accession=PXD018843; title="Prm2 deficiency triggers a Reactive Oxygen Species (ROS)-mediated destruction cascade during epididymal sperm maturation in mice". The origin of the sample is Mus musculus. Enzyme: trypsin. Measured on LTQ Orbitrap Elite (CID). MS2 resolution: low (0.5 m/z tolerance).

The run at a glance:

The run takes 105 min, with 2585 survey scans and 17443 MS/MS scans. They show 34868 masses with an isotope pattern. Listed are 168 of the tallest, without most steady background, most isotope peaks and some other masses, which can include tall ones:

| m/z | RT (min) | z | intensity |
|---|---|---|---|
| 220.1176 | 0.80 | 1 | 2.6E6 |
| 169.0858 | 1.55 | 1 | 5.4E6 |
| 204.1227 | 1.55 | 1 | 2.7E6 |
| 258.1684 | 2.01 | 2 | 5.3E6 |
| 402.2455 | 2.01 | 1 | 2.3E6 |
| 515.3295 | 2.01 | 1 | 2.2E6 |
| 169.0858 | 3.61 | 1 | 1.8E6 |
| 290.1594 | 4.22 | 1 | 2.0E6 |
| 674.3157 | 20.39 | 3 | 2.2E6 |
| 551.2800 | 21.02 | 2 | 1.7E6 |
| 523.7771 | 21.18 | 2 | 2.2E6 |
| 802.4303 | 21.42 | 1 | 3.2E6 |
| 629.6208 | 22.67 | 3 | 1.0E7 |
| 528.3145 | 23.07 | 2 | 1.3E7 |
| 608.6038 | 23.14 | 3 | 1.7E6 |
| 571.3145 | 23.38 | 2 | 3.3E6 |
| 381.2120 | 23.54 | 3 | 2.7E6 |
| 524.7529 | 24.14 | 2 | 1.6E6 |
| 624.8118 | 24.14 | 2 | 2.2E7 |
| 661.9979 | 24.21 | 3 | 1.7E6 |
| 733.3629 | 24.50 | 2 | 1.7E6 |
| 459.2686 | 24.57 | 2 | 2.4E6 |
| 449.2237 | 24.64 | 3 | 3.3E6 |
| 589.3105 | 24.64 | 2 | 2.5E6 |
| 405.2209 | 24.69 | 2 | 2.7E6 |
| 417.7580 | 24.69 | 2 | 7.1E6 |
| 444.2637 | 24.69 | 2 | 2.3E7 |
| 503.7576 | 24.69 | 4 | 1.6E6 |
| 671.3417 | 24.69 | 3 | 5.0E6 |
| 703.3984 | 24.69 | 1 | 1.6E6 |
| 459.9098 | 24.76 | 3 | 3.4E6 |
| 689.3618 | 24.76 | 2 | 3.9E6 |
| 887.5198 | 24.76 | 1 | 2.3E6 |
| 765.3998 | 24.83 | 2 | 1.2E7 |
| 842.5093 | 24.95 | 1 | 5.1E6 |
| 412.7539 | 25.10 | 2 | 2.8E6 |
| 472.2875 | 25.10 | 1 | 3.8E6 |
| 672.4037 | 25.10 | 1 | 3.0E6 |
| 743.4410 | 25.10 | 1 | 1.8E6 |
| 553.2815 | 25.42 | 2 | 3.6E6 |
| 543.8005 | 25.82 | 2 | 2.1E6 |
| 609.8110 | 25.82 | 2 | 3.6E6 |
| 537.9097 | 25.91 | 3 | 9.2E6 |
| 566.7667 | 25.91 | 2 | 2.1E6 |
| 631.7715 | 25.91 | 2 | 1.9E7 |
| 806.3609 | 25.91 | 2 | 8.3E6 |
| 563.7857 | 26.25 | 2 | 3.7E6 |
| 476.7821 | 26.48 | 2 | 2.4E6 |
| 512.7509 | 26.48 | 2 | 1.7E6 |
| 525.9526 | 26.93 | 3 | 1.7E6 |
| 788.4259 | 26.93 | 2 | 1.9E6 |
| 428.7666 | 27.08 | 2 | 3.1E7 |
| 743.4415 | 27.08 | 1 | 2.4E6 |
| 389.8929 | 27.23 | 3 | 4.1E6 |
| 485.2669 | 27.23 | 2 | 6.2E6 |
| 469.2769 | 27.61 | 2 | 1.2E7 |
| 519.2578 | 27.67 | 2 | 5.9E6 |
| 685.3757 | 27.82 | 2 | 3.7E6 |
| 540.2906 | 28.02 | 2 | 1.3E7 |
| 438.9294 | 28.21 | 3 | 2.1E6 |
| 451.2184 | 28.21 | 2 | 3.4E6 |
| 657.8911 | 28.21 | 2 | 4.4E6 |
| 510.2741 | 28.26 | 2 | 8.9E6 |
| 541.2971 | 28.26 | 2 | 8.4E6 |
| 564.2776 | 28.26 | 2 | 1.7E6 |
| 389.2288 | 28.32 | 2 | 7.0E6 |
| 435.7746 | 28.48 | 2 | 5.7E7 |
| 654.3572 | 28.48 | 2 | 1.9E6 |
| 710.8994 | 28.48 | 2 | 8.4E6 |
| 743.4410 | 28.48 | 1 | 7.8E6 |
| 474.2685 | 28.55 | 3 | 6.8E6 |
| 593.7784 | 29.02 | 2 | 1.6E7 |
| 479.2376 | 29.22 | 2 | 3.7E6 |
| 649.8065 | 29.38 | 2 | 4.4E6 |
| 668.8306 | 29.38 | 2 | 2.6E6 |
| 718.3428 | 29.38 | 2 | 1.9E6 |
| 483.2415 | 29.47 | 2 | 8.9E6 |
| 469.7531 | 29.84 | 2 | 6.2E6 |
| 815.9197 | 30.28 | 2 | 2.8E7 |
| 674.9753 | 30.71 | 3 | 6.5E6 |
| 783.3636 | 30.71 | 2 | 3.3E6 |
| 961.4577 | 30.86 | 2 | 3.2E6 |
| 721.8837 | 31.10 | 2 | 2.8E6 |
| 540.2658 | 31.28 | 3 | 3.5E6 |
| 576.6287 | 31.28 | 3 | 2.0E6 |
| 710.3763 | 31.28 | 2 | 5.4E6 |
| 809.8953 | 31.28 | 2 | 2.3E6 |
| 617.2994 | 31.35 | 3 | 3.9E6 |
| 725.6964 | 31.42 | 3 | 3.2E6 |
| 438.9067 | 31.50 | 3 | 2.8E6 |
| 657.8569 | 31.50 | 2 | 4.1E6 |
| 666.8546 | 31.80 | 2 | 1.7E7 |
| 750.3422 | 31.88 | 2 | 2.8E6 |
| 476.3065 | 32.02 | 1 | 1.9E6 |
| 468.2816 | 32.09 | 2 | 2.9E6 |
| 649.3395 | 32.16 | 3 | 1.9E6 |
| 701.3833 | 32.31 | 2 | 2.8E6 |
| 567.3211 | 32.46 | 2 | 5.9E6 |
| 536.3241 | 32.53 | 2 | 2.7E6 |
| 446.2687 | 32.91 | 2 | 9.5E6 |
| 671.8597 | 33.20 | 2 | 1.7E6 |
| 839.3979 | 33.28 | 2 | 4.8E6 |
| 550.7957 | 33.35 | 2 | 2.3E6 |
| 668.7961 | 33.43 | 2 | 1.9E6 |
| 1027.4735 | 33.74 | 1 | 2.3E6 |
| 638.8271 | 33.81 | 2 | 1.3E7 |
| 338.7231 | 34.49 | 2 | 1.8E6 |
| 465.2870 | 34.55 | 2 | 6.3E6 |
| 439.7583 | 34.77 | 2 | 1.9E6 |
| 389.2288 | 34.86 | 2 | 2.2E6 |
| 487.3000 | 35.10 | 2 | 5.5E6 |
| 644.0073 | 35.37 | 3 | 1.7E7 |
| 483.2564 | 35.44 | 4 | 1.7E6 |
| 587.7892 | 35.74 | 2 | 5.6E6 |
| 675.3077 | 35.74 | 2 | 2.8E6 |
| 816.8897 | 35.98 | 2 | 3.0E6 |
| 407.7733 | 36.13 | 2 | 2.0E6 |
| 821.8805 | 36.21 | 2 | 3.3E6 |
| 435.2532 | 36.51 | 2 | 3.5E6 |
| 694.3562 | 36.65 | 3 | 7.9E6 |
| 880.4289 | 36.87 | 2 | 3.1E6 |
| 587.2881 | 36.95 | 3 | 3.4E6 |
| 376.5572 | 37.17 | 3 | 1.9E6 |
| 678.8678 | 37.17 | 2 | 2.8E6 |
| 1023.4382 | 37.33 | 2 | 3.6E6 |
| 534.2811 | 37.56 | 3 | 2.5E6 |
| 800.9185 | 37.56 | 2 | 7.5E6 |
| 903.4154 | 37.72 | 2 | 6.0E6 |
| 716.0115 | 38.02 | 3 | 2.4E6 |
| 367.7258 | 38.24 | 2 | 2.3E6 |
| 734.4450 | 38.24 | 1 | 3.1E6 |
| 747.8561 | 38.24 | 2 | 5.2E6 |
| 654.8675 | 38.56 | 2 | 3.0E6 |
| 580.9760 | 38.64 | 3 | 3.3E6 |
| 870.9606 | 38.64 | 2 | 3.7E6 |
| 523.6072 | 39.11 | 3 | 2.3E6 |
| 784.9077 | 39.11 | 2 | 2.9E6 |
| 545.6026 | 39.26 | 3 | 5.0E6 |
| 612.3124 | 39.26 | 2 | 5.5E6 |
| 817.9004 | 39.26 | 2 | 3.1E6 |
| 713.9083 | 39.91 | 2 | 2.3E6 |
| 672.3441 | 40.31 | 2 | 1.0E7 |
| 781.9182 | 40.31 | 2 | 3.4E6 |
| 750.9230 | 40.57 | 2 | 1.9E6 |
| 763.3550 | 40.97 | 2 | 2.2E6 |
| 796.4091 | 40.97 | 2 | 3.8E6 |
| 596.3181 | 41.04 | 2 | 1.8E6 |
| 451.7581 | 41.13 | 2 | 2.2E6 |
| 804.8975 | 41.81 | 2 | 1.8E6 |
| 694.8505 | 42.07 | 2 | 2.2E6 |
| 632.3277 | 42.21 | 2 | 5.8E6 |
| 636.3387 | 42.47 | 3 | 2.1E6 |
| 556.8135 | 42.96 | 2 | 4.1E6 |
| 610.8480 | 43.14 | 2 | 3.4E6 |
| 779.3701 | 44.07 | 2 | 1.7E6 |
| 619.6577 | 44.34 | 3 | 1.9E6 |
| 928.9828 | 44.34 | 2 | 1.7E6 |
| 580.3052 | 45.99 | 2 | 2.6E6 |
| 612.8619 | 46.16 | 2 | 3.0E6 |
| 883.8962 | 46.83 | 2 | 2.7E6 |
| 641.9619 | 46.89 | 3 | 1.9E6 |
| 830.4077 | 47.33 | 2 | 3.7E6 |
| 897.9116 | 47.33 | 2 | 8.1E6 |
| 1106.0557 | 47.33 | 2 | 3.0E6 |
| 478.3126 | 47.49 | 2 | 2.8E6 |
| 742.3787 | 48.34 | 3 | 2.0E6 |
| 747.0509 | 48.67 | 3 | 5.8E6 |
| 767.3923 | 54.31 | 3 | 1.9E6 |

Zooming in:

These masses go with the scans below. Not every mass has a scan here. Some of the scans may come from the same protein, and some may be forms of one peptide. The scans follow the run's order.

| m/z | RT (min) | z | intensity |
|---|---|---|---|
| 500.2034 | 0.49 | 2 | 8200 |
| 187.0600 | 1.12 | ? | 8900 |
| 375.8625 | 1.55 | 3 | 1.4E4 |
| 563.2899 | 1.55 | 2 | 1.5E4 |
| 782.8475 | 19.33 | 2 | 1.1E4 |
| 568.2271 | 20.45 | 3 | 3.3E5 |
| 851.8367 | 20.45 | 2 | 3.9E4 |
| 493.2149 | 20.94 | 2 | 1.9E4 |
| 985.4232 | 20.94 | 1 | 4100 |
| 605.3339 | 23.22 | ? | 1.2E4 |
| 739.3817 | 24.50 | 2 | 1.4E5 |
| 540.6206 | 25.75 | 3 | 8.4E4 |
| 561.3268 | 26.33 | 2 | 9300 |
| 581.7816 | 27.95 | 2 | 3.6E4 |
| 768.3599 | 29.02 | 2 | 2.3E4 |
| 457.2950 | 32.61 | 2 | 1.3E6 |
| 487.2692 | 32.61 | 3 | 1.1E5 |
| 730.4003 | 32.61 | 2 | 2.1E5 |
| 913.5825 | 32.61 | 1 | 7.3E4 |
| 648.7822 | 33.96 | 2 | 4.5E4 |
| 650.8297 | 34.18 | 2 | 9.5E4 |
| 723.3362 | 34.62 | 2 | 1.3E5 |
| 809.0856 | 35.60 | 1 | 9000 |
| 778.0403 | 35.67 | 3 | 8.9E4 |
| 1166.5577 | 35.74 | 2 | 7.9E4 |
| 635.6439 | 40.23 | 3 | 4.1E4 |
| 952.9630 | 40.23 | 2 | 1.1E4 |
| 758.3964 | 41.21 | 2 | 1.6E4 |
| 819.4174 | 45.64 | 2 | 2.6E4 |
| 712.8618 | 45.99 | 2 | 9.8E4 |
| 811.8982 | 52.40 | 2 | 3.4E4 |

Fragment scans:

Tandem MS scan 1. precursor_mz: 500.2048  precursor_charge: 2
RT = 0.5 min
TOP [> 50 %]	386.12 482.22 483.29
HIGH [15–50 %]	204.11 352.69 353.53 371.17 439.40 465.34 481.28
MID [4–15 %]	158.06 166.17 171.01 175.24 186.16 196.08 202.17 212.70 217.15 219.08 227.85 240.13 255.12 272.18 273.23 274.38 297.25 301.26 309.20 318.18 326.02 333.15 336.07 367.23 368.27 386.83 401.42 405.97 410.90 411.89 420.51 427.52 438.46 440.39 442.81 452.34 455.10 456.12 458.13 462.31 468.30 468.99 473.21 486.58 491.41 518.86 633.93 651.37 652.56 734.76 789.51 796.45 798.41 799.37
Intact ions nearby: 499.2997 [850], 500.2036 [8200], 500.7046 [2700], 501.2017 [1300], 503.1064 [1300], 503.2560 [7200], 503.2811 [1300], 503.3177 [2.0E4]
Proposed peptide: GGSM[Oxidation]HM[Oxidation]YGK
Conf.: very likely
Source protein: Pyruvate dehydrogenase E1 component subunit alpha, testis-specific form, mitochondrial (Pdha2, P35487)
Peak identities: 186.16: y2-H2O, 202.17: b3, 204.11: y2, 367.23: y3, 468.30: b5-H2O, 491.41: p-H2O++, 651.37: y5, 796.45: b7, 798.41: y6

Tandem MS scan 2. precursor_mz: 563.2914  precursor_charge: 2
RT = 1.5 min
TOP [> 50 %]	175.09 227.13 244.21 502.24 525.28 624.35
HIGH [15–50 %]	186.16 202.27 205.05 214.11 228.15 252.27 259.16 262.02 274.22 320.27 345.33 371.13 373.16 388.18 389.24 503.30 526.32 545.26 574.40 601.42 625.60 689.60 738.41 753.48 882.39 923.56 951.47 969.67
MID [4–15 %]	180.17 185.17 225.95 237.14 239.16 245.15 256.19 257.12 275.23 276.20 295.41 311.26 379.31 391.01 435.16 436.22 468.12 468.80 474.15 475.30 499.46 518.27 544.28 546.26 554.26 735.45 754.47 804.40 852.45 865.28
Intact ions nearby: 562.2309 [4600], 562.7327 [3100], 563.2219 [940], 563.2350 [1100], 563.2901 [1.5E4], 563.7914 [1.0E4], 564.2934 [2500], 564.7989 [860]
Proposed peptide: SREEVHNVR
Conf.: near certain
Source protein: Pyruvate dehydrogenase E1 component subunit alpha, testis-specific form, mitochondrial (Pdha2, P35487)
Peak identities: 175.09: y1, 227.13: b2-NH3, 244.21: b2, 256.19: y2-H2O, 274.22: y2, 373.16: b3, 388.18: y3, 502.24: b4, 503.30: b4 iso1, 525.28: y4, 526.32: y4 iso1, 554.26: p-H2O++, 601.42: b5, 624.35: y5, 738.41: b6, 753.48: y6, 754.47: y6 iso1, 852.45: b7, 882.39: y7, 951.47: b8

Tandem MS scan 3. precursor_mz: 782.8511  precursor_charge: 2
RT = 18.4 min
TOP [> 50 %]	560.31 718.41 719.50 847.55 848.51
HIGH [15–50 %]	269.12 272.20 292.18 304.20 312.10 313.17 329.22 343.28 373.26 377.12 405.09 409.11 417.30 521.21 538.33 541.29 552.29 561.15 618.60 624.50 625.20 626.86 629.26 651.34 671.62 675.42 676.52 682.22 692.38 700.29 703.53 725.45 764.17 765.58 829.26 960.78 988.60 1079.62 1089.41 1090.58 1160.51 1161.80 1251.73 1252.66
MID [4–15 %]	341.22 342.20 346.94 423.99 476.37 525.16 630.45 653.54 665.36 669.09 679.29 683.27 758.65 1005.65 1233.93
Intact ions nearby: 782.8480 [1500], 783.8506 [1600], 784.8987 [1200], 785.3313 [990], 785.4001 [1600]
Proposed peptide: M[Oxidation]AGEAELATDQQER
Conf.: near certain
Source protein: Hsp70-binding protein 1 (Hspbp1, Q99P31)
Peak identities: 304.20: y2, 377.12: a4, 405.09: b4, 476.37: b5, 560.31: y4, 561.15: y4 iso1, 675.42: y5, 676.52: y5 iso1, 700.29: b7-H2O, 718.41: b7, 847.55: y7, 960.78: y8, 1005.65: b10, 1089.41: y9, 1160.51: y10

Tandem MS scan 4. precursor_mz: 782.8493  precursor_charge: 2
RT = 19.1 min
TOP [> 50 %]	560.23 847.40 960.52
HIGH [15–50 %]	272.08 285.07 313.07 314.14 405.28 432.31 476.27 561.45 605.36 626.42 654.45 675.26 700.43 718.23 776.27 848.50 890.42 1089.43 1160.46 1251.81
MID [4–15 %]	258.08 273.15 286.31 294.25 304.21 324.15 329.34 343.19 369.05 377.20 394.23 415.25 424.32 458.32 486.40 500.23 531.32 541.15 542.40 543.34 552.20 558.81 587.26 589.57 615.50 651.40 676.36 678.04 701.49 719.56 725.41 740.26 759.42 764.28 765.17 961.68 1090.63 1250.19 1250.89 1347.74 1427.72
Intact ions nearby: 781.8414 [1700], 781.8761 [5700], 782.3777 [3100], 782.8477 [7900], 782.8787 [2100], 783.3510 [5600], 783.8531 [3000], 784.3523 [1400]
Same precursor as scan 3. Recurring here: that scan's b7, y2, y4, y5, y7, y8, y9 and y10.
Proposed peptide: M[Oxidation]AGEAELATDQQER
Conf.: near certain
Source protein: Hsp70-binding protein 1 (Hspbp1, Q99P31)
Peak identities: 258.08: b3-H2O, 304.21: y2, 377.20: a4, 405.28: b4, 424.32: y7++, 432.31: y3, 458.32: b5-H2O, 476.27: b5, 560.23: y4, 587.26: b6-H2O, 605.36: b6, 675.26: y5, 676.36: y5 iso1, 700.43: b7-H2O or y13-H2O++, 718.23: b7, 759.42: y6-NH3, 776.27: y6, 847.40: y7, 848.50: y7 iso1, 890.42: b9, 960.52: y8, 961.68: y8 iso1, 1089.43: y9, 1090.63: y9 iso1, 1160.46: y10

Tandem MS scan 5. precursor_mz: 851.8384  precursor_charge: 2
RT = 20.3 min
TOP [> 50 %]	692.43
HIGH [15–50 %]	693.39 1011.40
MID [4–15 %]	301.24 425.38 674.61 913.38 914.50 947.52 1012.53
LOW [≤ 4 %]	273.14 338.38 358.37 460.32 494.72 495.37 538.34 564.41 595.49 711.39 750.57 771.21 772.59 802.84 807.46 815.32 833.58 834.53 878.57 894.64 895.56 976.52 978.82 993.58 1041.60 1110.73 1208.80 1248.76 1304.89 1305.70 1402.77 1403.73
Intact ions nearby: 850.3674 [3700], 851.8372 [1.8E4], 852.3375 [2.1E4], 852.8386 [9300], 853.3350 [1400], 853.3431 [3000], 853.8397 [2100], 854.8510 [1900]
Proposed peptide: YHGHS[Phospho]M[Oxidation]SDPGISYR
Conf.: near certain
Source protein: Pyruvate dehydrogenase E1 component subunit alpha, testis-specific form, mitochondrial (Pdha2, P35487)
Peak identities: 301.24: b2, 425.38: y3, 495.37: b4, 564.41: b5-H3PO4, 595.49: y5, 692.43: y6, 693.39: y6 iso1, 711.39: b6-H3PO4, 878.57: b7-H2O, 894.64: y8, 913.38: b8-H3PO4, 914.50: b8-H3PO4 iso1, 993.58: b8-H2O, 1011.40: b8, 1012.53: b8 iso1, 1110.73: y10-H3PO4, 1402.77: y12, 1403.73: y12 iso1

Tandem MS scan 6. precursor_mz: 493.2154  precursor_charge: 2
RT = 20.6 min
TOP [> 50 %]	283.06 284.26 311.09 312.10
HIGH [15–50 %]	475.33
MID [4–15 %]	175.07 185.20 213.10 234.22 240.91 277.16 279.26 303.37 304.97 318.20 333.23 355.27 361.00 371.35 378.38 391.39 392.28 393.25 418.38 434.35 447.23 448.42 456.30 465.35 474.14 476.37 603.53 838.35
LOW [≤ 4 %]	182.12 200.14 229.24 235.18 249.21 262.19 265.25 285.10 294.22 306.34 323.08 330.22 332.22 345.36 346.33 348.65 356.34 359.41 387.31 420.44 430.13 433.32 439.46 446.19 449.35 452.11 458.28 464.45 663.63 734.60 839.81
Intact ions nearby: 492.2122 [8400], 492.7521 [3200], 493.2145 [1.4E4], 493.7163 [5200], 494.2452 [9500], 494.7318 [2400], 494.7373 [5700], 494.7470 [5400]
Proposed peptide: M[Oxidation]YQEGWR
Conf.: very likely
Source protein: DNA replication complex GINS protein PSF3 (Gins3, Q9CY94)
Peak identities: 175.07: y1, 283.06: a2, 311.09: b2, 361.00: y2, 838.35: y6

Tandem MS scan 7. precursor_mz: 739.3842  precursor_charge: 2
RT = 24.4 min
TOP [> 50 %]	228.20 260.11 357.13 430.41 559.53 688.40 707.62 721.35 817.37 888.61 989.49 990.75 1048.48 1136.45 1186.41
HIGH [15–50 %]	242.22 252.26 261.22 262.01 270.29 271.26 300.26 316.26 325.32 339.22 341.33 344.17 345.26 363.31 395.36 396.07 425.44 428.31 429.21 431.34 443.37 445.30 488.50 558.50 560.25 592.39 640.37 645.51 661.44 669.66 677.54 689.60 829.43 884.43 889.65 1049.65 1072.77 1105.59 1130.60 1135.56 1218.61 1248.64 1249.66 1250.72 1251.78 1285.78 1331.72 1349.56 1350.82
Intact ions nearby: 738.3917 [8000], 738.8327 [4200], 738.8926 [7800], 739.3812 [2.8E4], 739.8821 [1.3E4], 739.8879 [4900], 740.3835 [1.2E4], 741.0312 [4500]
Proposed peptide: KVNM[Oxidation]TAEEEGLLK
Conf.: near certain
Source protein: L-lactate dehydrogenase C chain (Ldhc, P00342)
Peak identities: 228.20: b2, 242.22: y2-H2O, 260.11: y2, 325.32: b3-NH3, 430.41: y4, 431.34: y4 iso1, 559.53: y5, 661.44: b6, 688.40: y6, 817.37: y7, 888.61: y8, 889.65: y8 iso1, 989.49: y9, 1048.48: b9, 1049.65: b9 iso1, 1105.59: b10, 1136.45: y10, 1218.61: b11, 1250.72: y11, 1331.72: b12, 1349.56: y12

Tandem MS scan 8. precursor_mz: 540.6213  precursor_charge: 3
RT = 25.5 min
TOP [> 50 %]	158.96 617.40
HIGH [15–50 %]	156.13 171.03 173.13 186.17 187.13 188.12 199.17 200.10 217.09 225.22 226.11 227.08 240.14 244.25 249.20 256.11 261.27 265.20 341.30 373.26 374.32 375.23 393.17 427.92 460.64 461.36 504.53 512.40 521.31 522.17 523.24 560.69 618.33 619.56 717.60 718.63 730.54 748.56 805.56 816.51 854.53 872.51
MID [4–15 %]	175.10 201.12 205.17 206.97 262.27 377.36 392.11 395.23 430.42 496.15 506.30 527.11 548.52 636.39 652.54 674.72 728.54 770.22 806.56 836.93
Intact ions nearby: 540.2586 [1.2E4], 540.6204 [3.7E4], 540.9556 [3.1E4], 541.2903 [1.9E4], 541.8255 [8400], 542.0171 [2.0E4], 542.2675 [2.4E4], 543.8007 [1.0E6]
Proposed peptide: SVSHHSLGPTGVSIGGK
Conf.: near certain
Source protein: Testis expressed basic protein 1 (Tsbp1, A0A286YCY6)
Peak identities: 186.17: y2-H2O, 187.13: b2, 244.25: y3-NH3, 261.27: y3, 374.32: y4, 393.17: b4-H2O, 461.36: y5, 548.52: b5, 617.40: y7, 618.33: y7 iso1, 717.60: y15++, 730.54: b7-H2O, 748.56: b7, 805.56: b8, 806.56: b8 iso1, 872.51: y10

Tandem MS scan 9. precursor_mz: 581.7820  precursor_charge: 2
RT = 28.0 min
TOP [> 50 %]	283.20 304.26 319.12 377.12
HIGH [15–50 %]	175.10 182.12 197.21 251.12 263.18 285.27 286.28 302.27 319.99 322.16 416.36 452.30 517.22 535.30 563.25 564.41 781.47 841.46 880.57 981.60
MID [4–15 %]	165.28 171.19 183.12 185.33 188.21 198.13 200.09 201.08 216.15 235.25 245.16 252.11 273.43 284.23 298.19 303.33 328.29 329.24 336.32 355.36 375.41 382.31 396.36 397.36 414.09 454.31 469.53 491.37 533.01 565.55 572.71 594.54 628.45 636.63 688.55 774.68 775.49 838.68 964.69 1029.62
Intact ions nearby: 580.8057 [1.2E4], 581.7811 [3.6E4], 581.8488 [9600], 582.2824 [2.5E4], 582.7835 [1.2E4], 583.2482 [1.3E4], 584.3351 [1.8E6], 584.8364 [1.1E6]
Proposed peptide: HLAPGGTM[Oxidation]VTY
Conf.: near certain
Source protein: Enoyl-[acyl-carrier-protein] reductase, mitochondrial (Mecr, Q9DCS3)
Peak identities: 182.12: y1, 251.12: b2, 283.20: y2, 304.26: b3-H2O, 322.16: b3, 382.31: y3, 572.71: p-H2O++, 781.47: b8, 841.46: y8, 880.57: b9, 981.60: b10

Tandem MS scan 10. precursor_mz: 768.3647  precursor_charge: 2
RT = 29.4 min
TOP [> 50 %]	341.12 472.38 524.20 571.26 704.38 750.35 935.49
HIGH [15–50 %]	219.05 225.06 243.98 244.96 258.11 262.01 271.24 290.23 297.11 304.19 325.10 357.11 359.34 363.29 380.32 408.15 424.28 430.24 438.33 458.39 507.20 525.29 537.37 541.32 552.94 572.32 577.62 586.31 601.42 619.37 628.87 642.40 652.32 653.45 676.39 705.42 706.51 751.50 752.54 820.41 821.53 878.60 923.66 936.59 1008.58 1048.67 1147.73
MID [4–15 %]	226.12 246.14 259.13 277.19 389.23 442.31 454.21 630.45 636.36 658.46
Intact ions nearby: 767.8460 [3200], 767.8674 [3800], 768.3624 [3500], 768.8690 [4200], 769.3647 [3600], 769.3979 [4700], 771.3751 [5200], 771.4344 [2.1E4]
Proposed peptide: M[Oxidation]AAVVLGGDTM[Oxidation]GPER
Conf.: near certain
Source protein: Male-enhanced antigen 1 (Mea1, Q64327)
Peak identities: 219.05: b2, 290.23: b3, 304.19: y2, 389.23: b4, 458.39: y4, 601.42: b6, 658.46: b7, 878.60: y8, 935.49: y9, 936.59: y9 iso1, 1048.67: y10, 1147.73: y11

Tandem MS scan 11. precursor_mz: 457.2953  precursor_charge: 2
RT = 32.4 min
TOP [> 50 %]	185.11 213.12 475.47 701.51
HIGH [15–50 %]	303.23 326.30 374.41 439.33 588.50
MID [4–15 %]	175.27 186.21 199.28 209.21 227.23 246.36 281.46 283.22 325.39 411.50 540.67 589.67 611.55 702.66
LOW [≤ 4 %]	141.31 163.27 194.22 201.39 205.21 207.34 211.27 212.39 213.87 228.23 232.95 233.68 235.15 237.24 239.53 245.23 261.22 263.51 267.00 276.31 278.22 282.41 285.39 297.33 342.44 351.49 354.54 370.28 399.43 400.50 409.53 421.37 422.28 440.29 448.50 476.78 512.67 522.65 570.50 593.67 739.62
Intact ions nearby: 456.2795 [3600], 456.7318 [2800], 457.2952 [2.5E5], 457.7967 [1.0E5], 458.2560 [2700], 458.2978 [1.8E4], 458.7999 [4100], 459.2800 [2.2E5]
Proposed peptide: LVIITAGAR
Conf.: near certain
Source protein: L-lactate dehydrogenase C chain (Ldhc, P00342) (or a close relative)
Peak identities: 175.27: y1, 185.11: a2, 213.12: b2, 246.36: y2, 285.39: y3-H2O, 303.23: y3, 326.30: b3, 374.41: y4, 411.50: a4, 421.37: b4-H2O, 439.33: b4, 440.29: b4 iso1, 475.47: y5, 540.67: b5, 588.50: y6, 589.67: y6 iso1, 593.67: b6-H2O, 611.55: b6, 701.51: y7, 702.66: y7 iso1, 739.62: b8

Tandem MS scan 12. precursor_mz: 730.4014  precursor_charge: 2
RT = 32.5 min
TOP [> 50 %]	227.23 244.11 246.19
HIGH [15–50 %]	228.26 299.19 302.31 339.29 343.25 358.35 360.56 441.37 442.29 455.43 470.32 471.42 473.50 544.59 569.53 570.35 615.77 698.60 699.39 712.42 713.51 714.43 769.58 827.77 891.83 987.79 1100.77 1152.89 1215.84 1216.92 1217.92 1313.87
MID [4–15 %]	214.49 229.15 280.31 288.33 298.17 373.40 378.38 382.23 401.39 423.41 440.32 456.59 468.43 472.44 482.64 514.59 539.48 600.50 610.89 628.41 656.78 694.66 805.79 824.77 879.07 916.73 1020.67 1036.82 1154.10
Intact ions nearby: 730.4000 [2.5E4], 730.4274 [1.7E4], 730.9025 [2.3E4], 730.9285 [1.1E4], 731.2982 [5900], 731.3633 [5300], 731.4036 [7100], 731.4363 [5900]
Proposed peptide: SRPVESIM[Oxidation]ALNVK
Conf.: near certain
Source protein: Cilia-and flagella-associated protein 96 (Cfap96, Q3U1D9)
Peak identities: 227.23: b2-NH3, 244.11: b2, 246.19: y2, 360.56: y3, 423.41: b4-NH3, 440.32: b4, 455.43: y4-H2O, 473.50: y4, 544.59: y5, 569.53: b5, 570.35: b5 iso1, 769.58: b7, 891.83: y8, 916.73: b8, 987.79: b9, 1020.67: y9, 1100.77: b10, 1216.92: y11, 1313.87: b12

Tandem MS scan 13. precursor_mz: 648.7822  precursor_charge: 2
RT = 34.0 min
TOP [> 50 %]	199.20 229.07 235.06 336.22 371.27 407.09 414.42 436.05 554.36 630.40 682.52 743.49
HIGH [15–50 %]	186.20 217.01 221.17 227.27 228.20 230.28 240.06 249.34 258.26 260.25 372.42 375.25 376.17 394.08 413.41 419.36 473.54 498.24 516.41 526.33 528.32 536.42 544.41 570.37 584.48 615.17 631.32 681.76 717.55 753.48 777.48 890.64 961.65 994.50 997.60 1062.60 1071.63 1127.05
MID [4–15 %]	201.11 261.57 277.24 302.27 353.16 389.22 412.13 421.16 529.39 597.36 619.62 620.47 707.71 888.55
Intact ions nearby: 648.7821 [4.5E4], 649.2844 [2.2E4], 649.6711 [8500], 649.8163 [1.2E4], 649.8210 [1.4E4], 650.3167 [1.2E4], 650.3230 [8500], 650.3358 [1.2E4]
Proposed peptide: EVEDAAQFATTD
Conf.: near certain
Source protein: Pyruvate dehydrogenase E1 component subunit alpha, testis-specific form, mitochondrial (Pdha2, P35487)
Peak identities: 201.11: a2, 229.07: b2, 235.06: y2, 336.22: y3, 389.22: y4-H2O, 407.09: y4, 473.54: b4, 516.41: a5, 526.33: b5-H2O, 536.42: y5-H2O, 544.41: b5, 554.36: y5, 597.36: b6-H2O, 615.17: b6, 682.52: y6, 743.49: b7, 753.48: y7, 890.64: b8, 961.65: b9, 1062.60: b10

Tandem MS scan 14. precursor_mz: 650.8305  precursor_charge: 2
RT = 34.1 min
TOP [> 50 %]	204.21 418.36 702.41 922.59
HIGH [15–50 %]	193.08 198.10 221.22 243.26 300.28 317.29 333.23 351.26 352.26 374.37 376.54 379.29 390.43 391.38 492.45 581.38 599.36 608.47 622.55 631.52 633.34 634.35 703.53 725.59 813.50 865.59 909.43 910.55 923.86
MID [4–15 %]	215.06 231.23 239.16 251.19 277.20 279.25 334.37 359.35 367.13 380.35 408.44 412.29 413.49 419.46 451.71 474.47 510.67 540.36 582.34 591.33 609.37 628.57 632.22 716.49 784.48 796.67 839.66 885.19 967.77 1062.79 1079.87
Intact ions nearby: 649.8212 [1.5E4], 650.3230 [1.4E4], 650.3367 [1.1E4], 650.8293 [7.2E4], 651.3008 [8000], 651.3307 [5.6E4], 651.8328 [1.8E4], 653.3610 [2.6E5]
Proposed peptide: GTGYGYANVTIGK
Conf.: near certain
Source protein: Cilia-and flagella-associated protein 96 (Cfap96, Q3U1D9)
Peak identities: 198.10: b3-H2O, 204.21: y2, 300.28: y3-NH3, 317.29: y3, 351.26: a4, 379.29: b4, 418.36: y4, 419.46: y4 iso1, 581.38: b6-H2O, 582.34: b6-H2O iso1, 599.36: b6, 622.55: y12++, 631.52: y6, 702.41: y7, 703.53: y7 iso1, 784.48: b8, 865.59: y8, 922.59: y9

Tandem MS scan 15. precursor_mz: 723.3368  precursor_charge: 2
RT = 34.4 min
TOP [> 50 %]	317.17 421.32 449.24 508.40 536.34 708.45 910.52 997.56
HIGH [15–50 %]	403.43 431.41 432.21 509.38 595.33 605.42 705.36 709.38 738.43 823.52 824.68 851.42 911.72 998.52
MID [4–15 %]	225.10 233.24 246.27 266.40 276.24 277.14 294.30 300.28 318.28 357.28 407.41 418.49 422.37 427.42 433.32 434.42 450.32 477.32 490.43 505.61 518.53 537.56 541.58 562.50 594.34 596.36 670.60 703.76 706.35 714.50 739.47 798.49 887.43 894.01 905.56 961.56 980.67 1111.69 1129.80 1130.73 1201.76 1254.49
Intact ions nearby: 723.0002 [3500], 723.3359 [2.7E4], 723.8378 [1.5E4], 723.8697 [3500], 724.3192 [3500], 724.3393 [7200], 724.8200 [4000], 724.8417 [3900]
Proposed peptide: [Gln->pyro-Glu]-QLSHSSDLYDAAR
Conf.: near certain
Source protein: Cilia-and flagella-associated protein 96 (Cfap96, Q3U1D9)
Peak identities: 225.10: b2, 246.27: y2, 294.30: b3-H2O, 300.28: y3-NH3, 317.17: y3, 403.43: y7-H2O++, 421.32: a4, 431.41: b4-H2O, 432.21: y4 or b4-NH3, 449.24: b4, 450.32: b4 iso1, 536.34: b5, 595.33: y5, 596.36: y5 iso1, 605.42: b6-H2O, 708.45: y6, 709.38: y6 iso1, 714.50: p-H2O++, 738.43: b7, 739.47: b7 iso1, 823.52: y7, 824.68: y7 iso1, 851.42: b8, 910.52: y8, 911.72: y8 iso1, 997.56: y9, 998.52: y9 iso1, 1111.69: b10-H2O

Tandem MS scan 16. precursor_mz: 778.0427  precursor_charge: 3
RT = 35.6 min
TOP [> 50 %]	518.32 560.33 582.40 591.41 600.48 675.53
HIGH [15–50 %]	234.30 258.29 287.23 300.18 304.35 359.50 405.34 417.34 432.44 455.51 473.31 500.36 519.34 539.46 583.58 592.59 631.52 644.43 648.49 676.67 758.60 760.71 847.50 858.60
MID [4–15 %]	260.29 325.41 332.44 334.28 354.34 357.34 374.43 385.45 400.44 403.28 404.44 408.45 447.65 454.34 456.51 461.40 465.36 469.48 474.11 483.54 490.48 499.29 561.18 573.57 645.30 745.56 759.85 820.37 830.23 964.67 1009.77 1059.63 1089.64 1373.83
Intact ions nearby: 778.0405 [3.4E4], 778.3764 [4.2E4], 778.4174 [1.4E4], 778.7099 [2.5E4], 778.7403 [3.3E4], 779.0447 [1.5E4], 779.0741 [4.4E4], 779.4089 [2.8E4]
Relative to scan 3, the neutral mass is about 767.42 Da heavier. The peaks in common include scan 3's y2, y4, y5, y7 and y9.
Proposed peptide: VLSQATPAM[Oxidation]AGEAELATDQQER
Conf.: very likely
Source protein: Hsp70-binding protein 1 (Hspbp1, Q99P31)
Peak identities: 287.23: y2-NH3, 300.18: b3, 304.35: y2, 432.44: y3, 499.29: b5, 560.33: y4, 561.18: y4 iso1, 582.40: b6-H2O, 583.58: b6-H2O iso1, 600.48: b6, 675.53: y5, 676.67: y5 iso1, 847.50: y7, 1089.64: y9

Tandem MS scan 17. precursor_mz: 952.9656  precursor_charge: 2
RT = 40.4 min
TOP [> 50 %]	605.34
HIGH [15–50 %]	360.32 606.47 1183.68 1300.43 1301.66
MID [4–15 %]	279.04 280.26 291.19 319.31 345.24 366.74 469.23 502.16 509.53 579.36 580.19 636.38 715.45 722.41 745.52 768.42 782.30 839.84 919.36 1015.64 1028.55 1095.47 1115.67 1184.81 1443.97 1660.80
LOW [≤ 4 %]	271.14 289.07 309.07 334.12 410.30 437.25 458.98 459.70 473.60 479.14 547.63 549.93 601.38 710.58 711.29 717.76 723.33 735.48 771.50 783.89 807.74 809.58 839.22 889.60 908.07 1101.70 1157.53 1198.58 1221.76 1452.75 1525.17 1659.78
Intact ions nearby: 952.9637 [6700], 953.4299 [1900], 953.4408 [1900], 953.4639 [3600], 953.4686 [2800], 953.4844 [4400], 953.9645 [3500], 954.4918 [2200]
Proposed peptide: AGAFDPYPAHSADPYVVK
Conf.: very likely
Source protein: Cilia-and flagella-associated protein 96 (Cfap96, Q3U1D9)
Peak identities: 319.31: a4, 345.24: y3, 605.34: y5, 606.47: y5 iso1, 722.41: b7, 723.33: b7 iso1, 1015.64: y9, 1183.68: y11, 1184.81: y11 iso1, 1300.43: b13, 1443.97: y13, 1659.78: b16

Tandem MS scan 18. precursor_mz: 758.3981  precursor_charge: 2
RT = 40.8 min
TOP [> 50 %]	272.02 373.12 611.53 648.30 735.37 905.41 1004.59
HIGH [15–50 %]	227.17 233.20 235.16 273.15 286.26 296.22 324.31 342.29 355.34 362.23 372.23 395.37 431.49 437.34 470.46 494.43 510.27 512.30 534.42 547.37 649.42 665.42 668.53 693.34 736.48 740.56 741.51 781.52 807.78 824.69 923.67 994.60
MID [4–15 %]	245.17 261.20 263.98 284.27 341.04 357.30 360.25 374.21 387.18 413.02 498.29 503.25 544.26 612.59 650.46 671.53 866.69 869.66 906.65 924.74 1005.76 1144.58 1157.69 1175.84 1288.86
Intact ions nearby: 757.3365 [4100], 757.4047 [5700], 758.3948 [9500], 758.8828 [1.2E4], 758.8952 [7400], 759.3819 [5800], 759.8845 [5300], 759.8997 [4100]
Proposed peptide: EVIAVVGISNM[Oxidation]DPR
Conf.: near certain
Source protein: Inactive serine protease 54 (Prss54, Q7M756)
Peak identities: 272.02: y2, 324.31: b3-H2O, 342.29: b3, 387.18: y3, 395.37: b4-H2O, 494.43: b5-H2O, 512.30: b5, 534.42: y4, 611.53: b6, 612.59: b6 iso1, 648.30: y5, 649.42: y5 iso1, 668.53: b7, 735.37: y6, 736.48: y6 iso1, 781.52: b8, 905.41: y8, 1004.59: y9, 1005.76: y9 iso1, 1157.69: y11-NH3

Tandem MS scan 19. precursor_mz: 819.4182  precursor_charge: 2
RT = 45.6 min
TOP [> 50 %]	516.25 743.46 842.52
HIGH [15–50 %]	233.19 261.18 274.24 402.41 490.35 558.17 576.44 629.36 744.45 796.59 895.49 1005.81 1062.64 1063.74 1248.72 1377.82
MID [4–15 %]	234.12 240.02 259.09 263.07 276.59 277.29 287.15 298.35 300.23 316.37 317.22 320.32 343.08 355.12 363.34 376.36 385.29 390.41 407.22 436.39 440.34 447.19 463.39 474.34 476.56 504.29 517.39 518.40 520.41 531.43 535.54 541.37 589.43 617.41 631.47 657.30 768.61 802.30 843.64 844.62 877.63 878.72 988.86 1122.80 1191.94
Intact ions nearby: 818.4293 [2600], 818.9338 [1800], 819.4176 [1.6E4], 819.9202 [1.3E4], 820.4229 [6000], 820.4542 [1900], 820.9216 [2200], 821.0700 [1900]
Proposed peptide: IFEGEGYVNLNQVR
Conf.: near certain
Source protein: Cilia-and flagella-associated protein 96 (Cfap96, Q3U1D9)
Peak identities: 233.19: a2, 261.18: b2, 274.24: y2, 385.29: y3-NH3, 390.41: b3, 402.41: y3, 447.19: b4, 516.25: y4, 517.39: y4 iso1, 558.17: b5-H2O, 576.44: b5, 629.36: y5, 743.46: y6, 744.45: y6 iso1, 796.59: b7, 842.52: y7, 843.64: y7 iso1, 895.49: b8, 1005.81: y8, 1062.64: y9, 1063.74: y9 iso1, 1122.80: b10, 1248.72: y11, 1377.82: y12

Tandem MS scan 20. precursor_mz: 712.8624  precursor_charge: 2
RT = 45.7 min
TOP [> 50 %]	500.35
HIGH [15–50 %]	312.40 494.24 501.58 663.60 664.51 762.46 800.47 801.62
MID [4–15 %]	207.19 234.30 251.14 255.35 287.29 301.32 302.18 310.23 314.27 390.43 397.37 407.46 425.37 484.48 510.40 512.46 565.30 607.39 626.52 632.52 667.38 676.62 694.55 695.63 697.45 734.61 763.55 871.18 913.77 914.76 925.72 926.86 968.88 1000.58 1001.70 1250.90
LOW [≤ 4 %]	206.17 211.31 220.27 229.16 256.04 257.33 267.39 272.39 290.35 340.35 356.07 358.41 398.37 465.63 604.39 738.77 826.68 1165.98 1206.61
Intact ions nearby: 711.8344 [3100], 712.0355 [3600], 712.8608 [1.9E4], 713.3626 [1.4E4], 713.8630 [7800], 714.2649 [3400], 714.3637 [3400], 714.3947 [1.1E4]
Proposed peptide: [Gln->pyro-Glu]-QEALSLHYPIDR
Conf.: near certain
Source protein: Actin-related protein T2 (Actrt2, Q9D9L5)
Peak identities: 272.39: y2-H2O, 290.35: y2, 312.40: b3, 397.37: a4, 407.46: b4-H2O, 425.37: b4, 484.48: a5, 494.24: b5-H2O, 500.35: y4, 512.46: b5, 607.39: b6-H2O, 663.60: y5, 664.51: y5 iso1, 734.61: a7, 762.46: b7, 763.55: b7 iso1, 800.47: y6, 801.62: y6 iso1, 913.77: y7, 914.76: y7 iso1, 925.72: b8, 926.86: b8 iso1, 1000.58: y8, 1001.70: y8 iso1, 1250.90: b11

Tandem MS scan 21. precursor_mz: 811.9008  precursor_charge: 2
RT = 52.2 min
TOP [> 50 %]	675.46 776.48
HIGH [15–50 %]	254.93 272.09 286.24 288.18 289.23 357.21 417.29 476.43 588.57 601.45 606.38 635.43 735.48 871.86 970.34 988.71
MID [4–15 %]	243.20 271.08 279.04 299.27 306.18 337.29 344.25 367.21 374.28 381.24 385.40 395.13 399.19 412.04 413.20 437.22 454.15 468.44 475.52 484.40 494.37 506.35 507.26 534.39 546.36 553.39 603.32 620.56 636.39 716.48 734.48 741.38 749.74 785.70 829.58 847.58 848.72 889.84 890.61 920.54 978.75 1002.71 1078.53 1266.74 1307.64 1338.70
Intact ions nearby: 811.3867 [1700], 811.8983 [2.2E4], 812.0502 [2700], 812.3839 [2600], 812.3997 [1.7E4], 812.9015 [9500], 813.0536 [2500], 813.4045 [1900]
Proposed peptide: DLGADYVLTEEELR
Conf.: near certain
Source protein: Enoyl-[acyl-carrier-protein] reductase, mitochondrial (Mecr, Q9DCS3)
Peak identities: 286.24: b3, 288.18: y2, 357.21: b4, 399.19: y3-H2O, 417.29: y3, 454.15: b5-H2O, 546.36: y4, 635.43: b6, 675.46: y5, 716.48: b7-H2O, 734.48: b7, 776.48: y6, 829.58: b8-H2O, 847.58: b8, 920.54: a9, 988.71: y8, 1266.74: y10

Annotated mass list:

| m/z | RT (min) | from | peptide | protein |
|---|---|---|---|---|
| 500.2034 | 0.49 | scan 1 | GGSM[Oxidation]HM[Oxidation]YGK | Pdha2 |
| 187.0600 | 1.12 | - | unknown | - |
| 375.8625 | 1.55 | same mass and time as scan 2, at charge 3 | SREEVHNVR | Pdha2 |
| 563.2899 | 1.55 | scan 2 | SREEVHNVR | Pdha2 |
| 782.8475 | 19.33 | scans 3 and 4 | M[Oxidation]AGEAELATDQQER | Hspbp1 |
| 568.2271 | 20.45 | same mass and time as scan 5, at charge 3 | YHGHS[Phospho]M[Oxidation]SDPGISYR | Pdha2 |
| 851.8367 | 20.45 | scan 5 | YHGHS[Phospho]M[Oxidation]SDPGISYR | Pdha2 |
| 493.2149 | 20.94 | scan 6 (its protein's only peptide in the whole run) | M[Oxidation]YQEGWR | Gins3 (rests on one peptide) |
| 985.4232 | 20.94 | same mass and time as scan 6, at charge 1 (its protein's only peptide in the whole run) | M[Oxidation]YQEGWR | Gins3 (rests on one peptide) |
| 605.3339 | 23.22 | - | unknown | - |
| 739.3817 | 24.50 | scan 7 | KVNM[Oxidation]TAEEEGLLK | Ldhc |
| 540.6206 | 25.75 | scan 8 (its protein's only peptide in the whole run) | SVSHHSLGPTGVSIGGK | Tsbp1 (rests on one peptide) |
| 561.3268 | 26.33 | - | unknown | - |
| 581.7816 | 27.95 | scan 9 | HLAPGGTM[Oxidation]VTY | Mecr |
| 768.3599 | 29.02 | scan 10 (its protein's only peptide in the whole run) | M[Oxidation]AAVVLGGDTM[Oxidation]GPER | Mea1 (rests on one peptide) |
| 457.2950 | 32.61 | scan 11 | LVIITAGAR | Ldhc (or a close relative) |
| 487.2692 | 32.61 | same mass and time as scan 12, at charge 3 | SRPVESIM[Oxidation]ALNVK | Cfap96 |
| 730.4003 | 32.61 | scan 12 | SRPVESIM[Oxidation]ALNVK | Cfap96 |
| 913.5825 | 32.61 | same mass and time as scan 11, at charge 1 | LVIITAGAR | Ldhc (or a close relative) |
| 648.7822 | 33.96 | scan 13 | EVEDAAQFATTD | Pdha2 |
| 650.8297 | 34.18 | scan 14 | GTGYGYANVTIGK | Cfap96 |
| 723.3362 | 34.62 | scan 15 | [Gln->pyro-Glu]-QLSHSSDLYDAAR | Cfap96 |
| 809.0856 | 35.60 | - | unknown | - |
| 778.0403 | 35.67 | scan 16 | VLSQATPAM[Oxidation]AGEAELATDQQER | Hspbp1 |
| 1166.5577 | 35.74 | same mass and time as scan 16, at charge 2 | VLSQATPAM[Oxidation]AGEAELATDQQER | Hspbp1 |
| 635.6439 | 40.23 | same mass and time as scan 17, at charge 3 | AGAFDPYPAHSADPYVVK | Cfap96 |
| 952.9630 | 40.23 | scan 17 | AGAFDPYPAHSADPYVVK | Cfap96 |
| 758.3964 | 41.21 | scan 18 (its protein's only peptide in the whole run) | EVIAVVGISNM[Oxidation]DPR | Prss54 (rests on one peptide) |
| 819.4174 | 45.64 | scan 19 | IFEGEGYVNLNQVR | Cfap96 |
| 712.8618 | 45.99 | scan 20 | [Gln->pyro-Glu]-QEALSLHYPIDR | Actrt2 |
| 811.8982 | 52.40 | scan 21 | DLGADYVLTEEELR | Mecr |

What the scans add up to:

- Scans 1, 2, 5 and 13: 4 peptides of Pyruvate dehydrogenase E1 component subunit alpha, testis-specific form, mitochondrial (Pdha2, P35487). These scans cover residues 151-159, 290-312 and 346-357 of its 391 residues.
- Scans 3, 4 and 16: 2 peptides of Hsp70-binding protein 1 (Hspbp1, Q99P31). These scans cover residues 97-118 of its 357 residues.
- Scans 7 and 11: 2 peptides of L-lactate dehydrogenase C chain (Ldhc, P00342). These scans cover residues 91-99 and 305-317 of its 332 residues. 1 of the peptides could also come from a close relative.
- Scans 9 and 21: 2 peptides of Enoyl-[acyl-carrier-protein] reductase, mitochondrial (Mecr, Q9DCS3). These scans cover residues 230-243 and 275-285 of its 373 residues.
- Scans 12, 14, 15, 17 and 19: 5 peptides of Cilia-and flagella-associated protein 96 (Cfap96, Q3U1D9). These scans cover residues 69-82, 149-174, 244-261 and 282-294 of its 316 residues.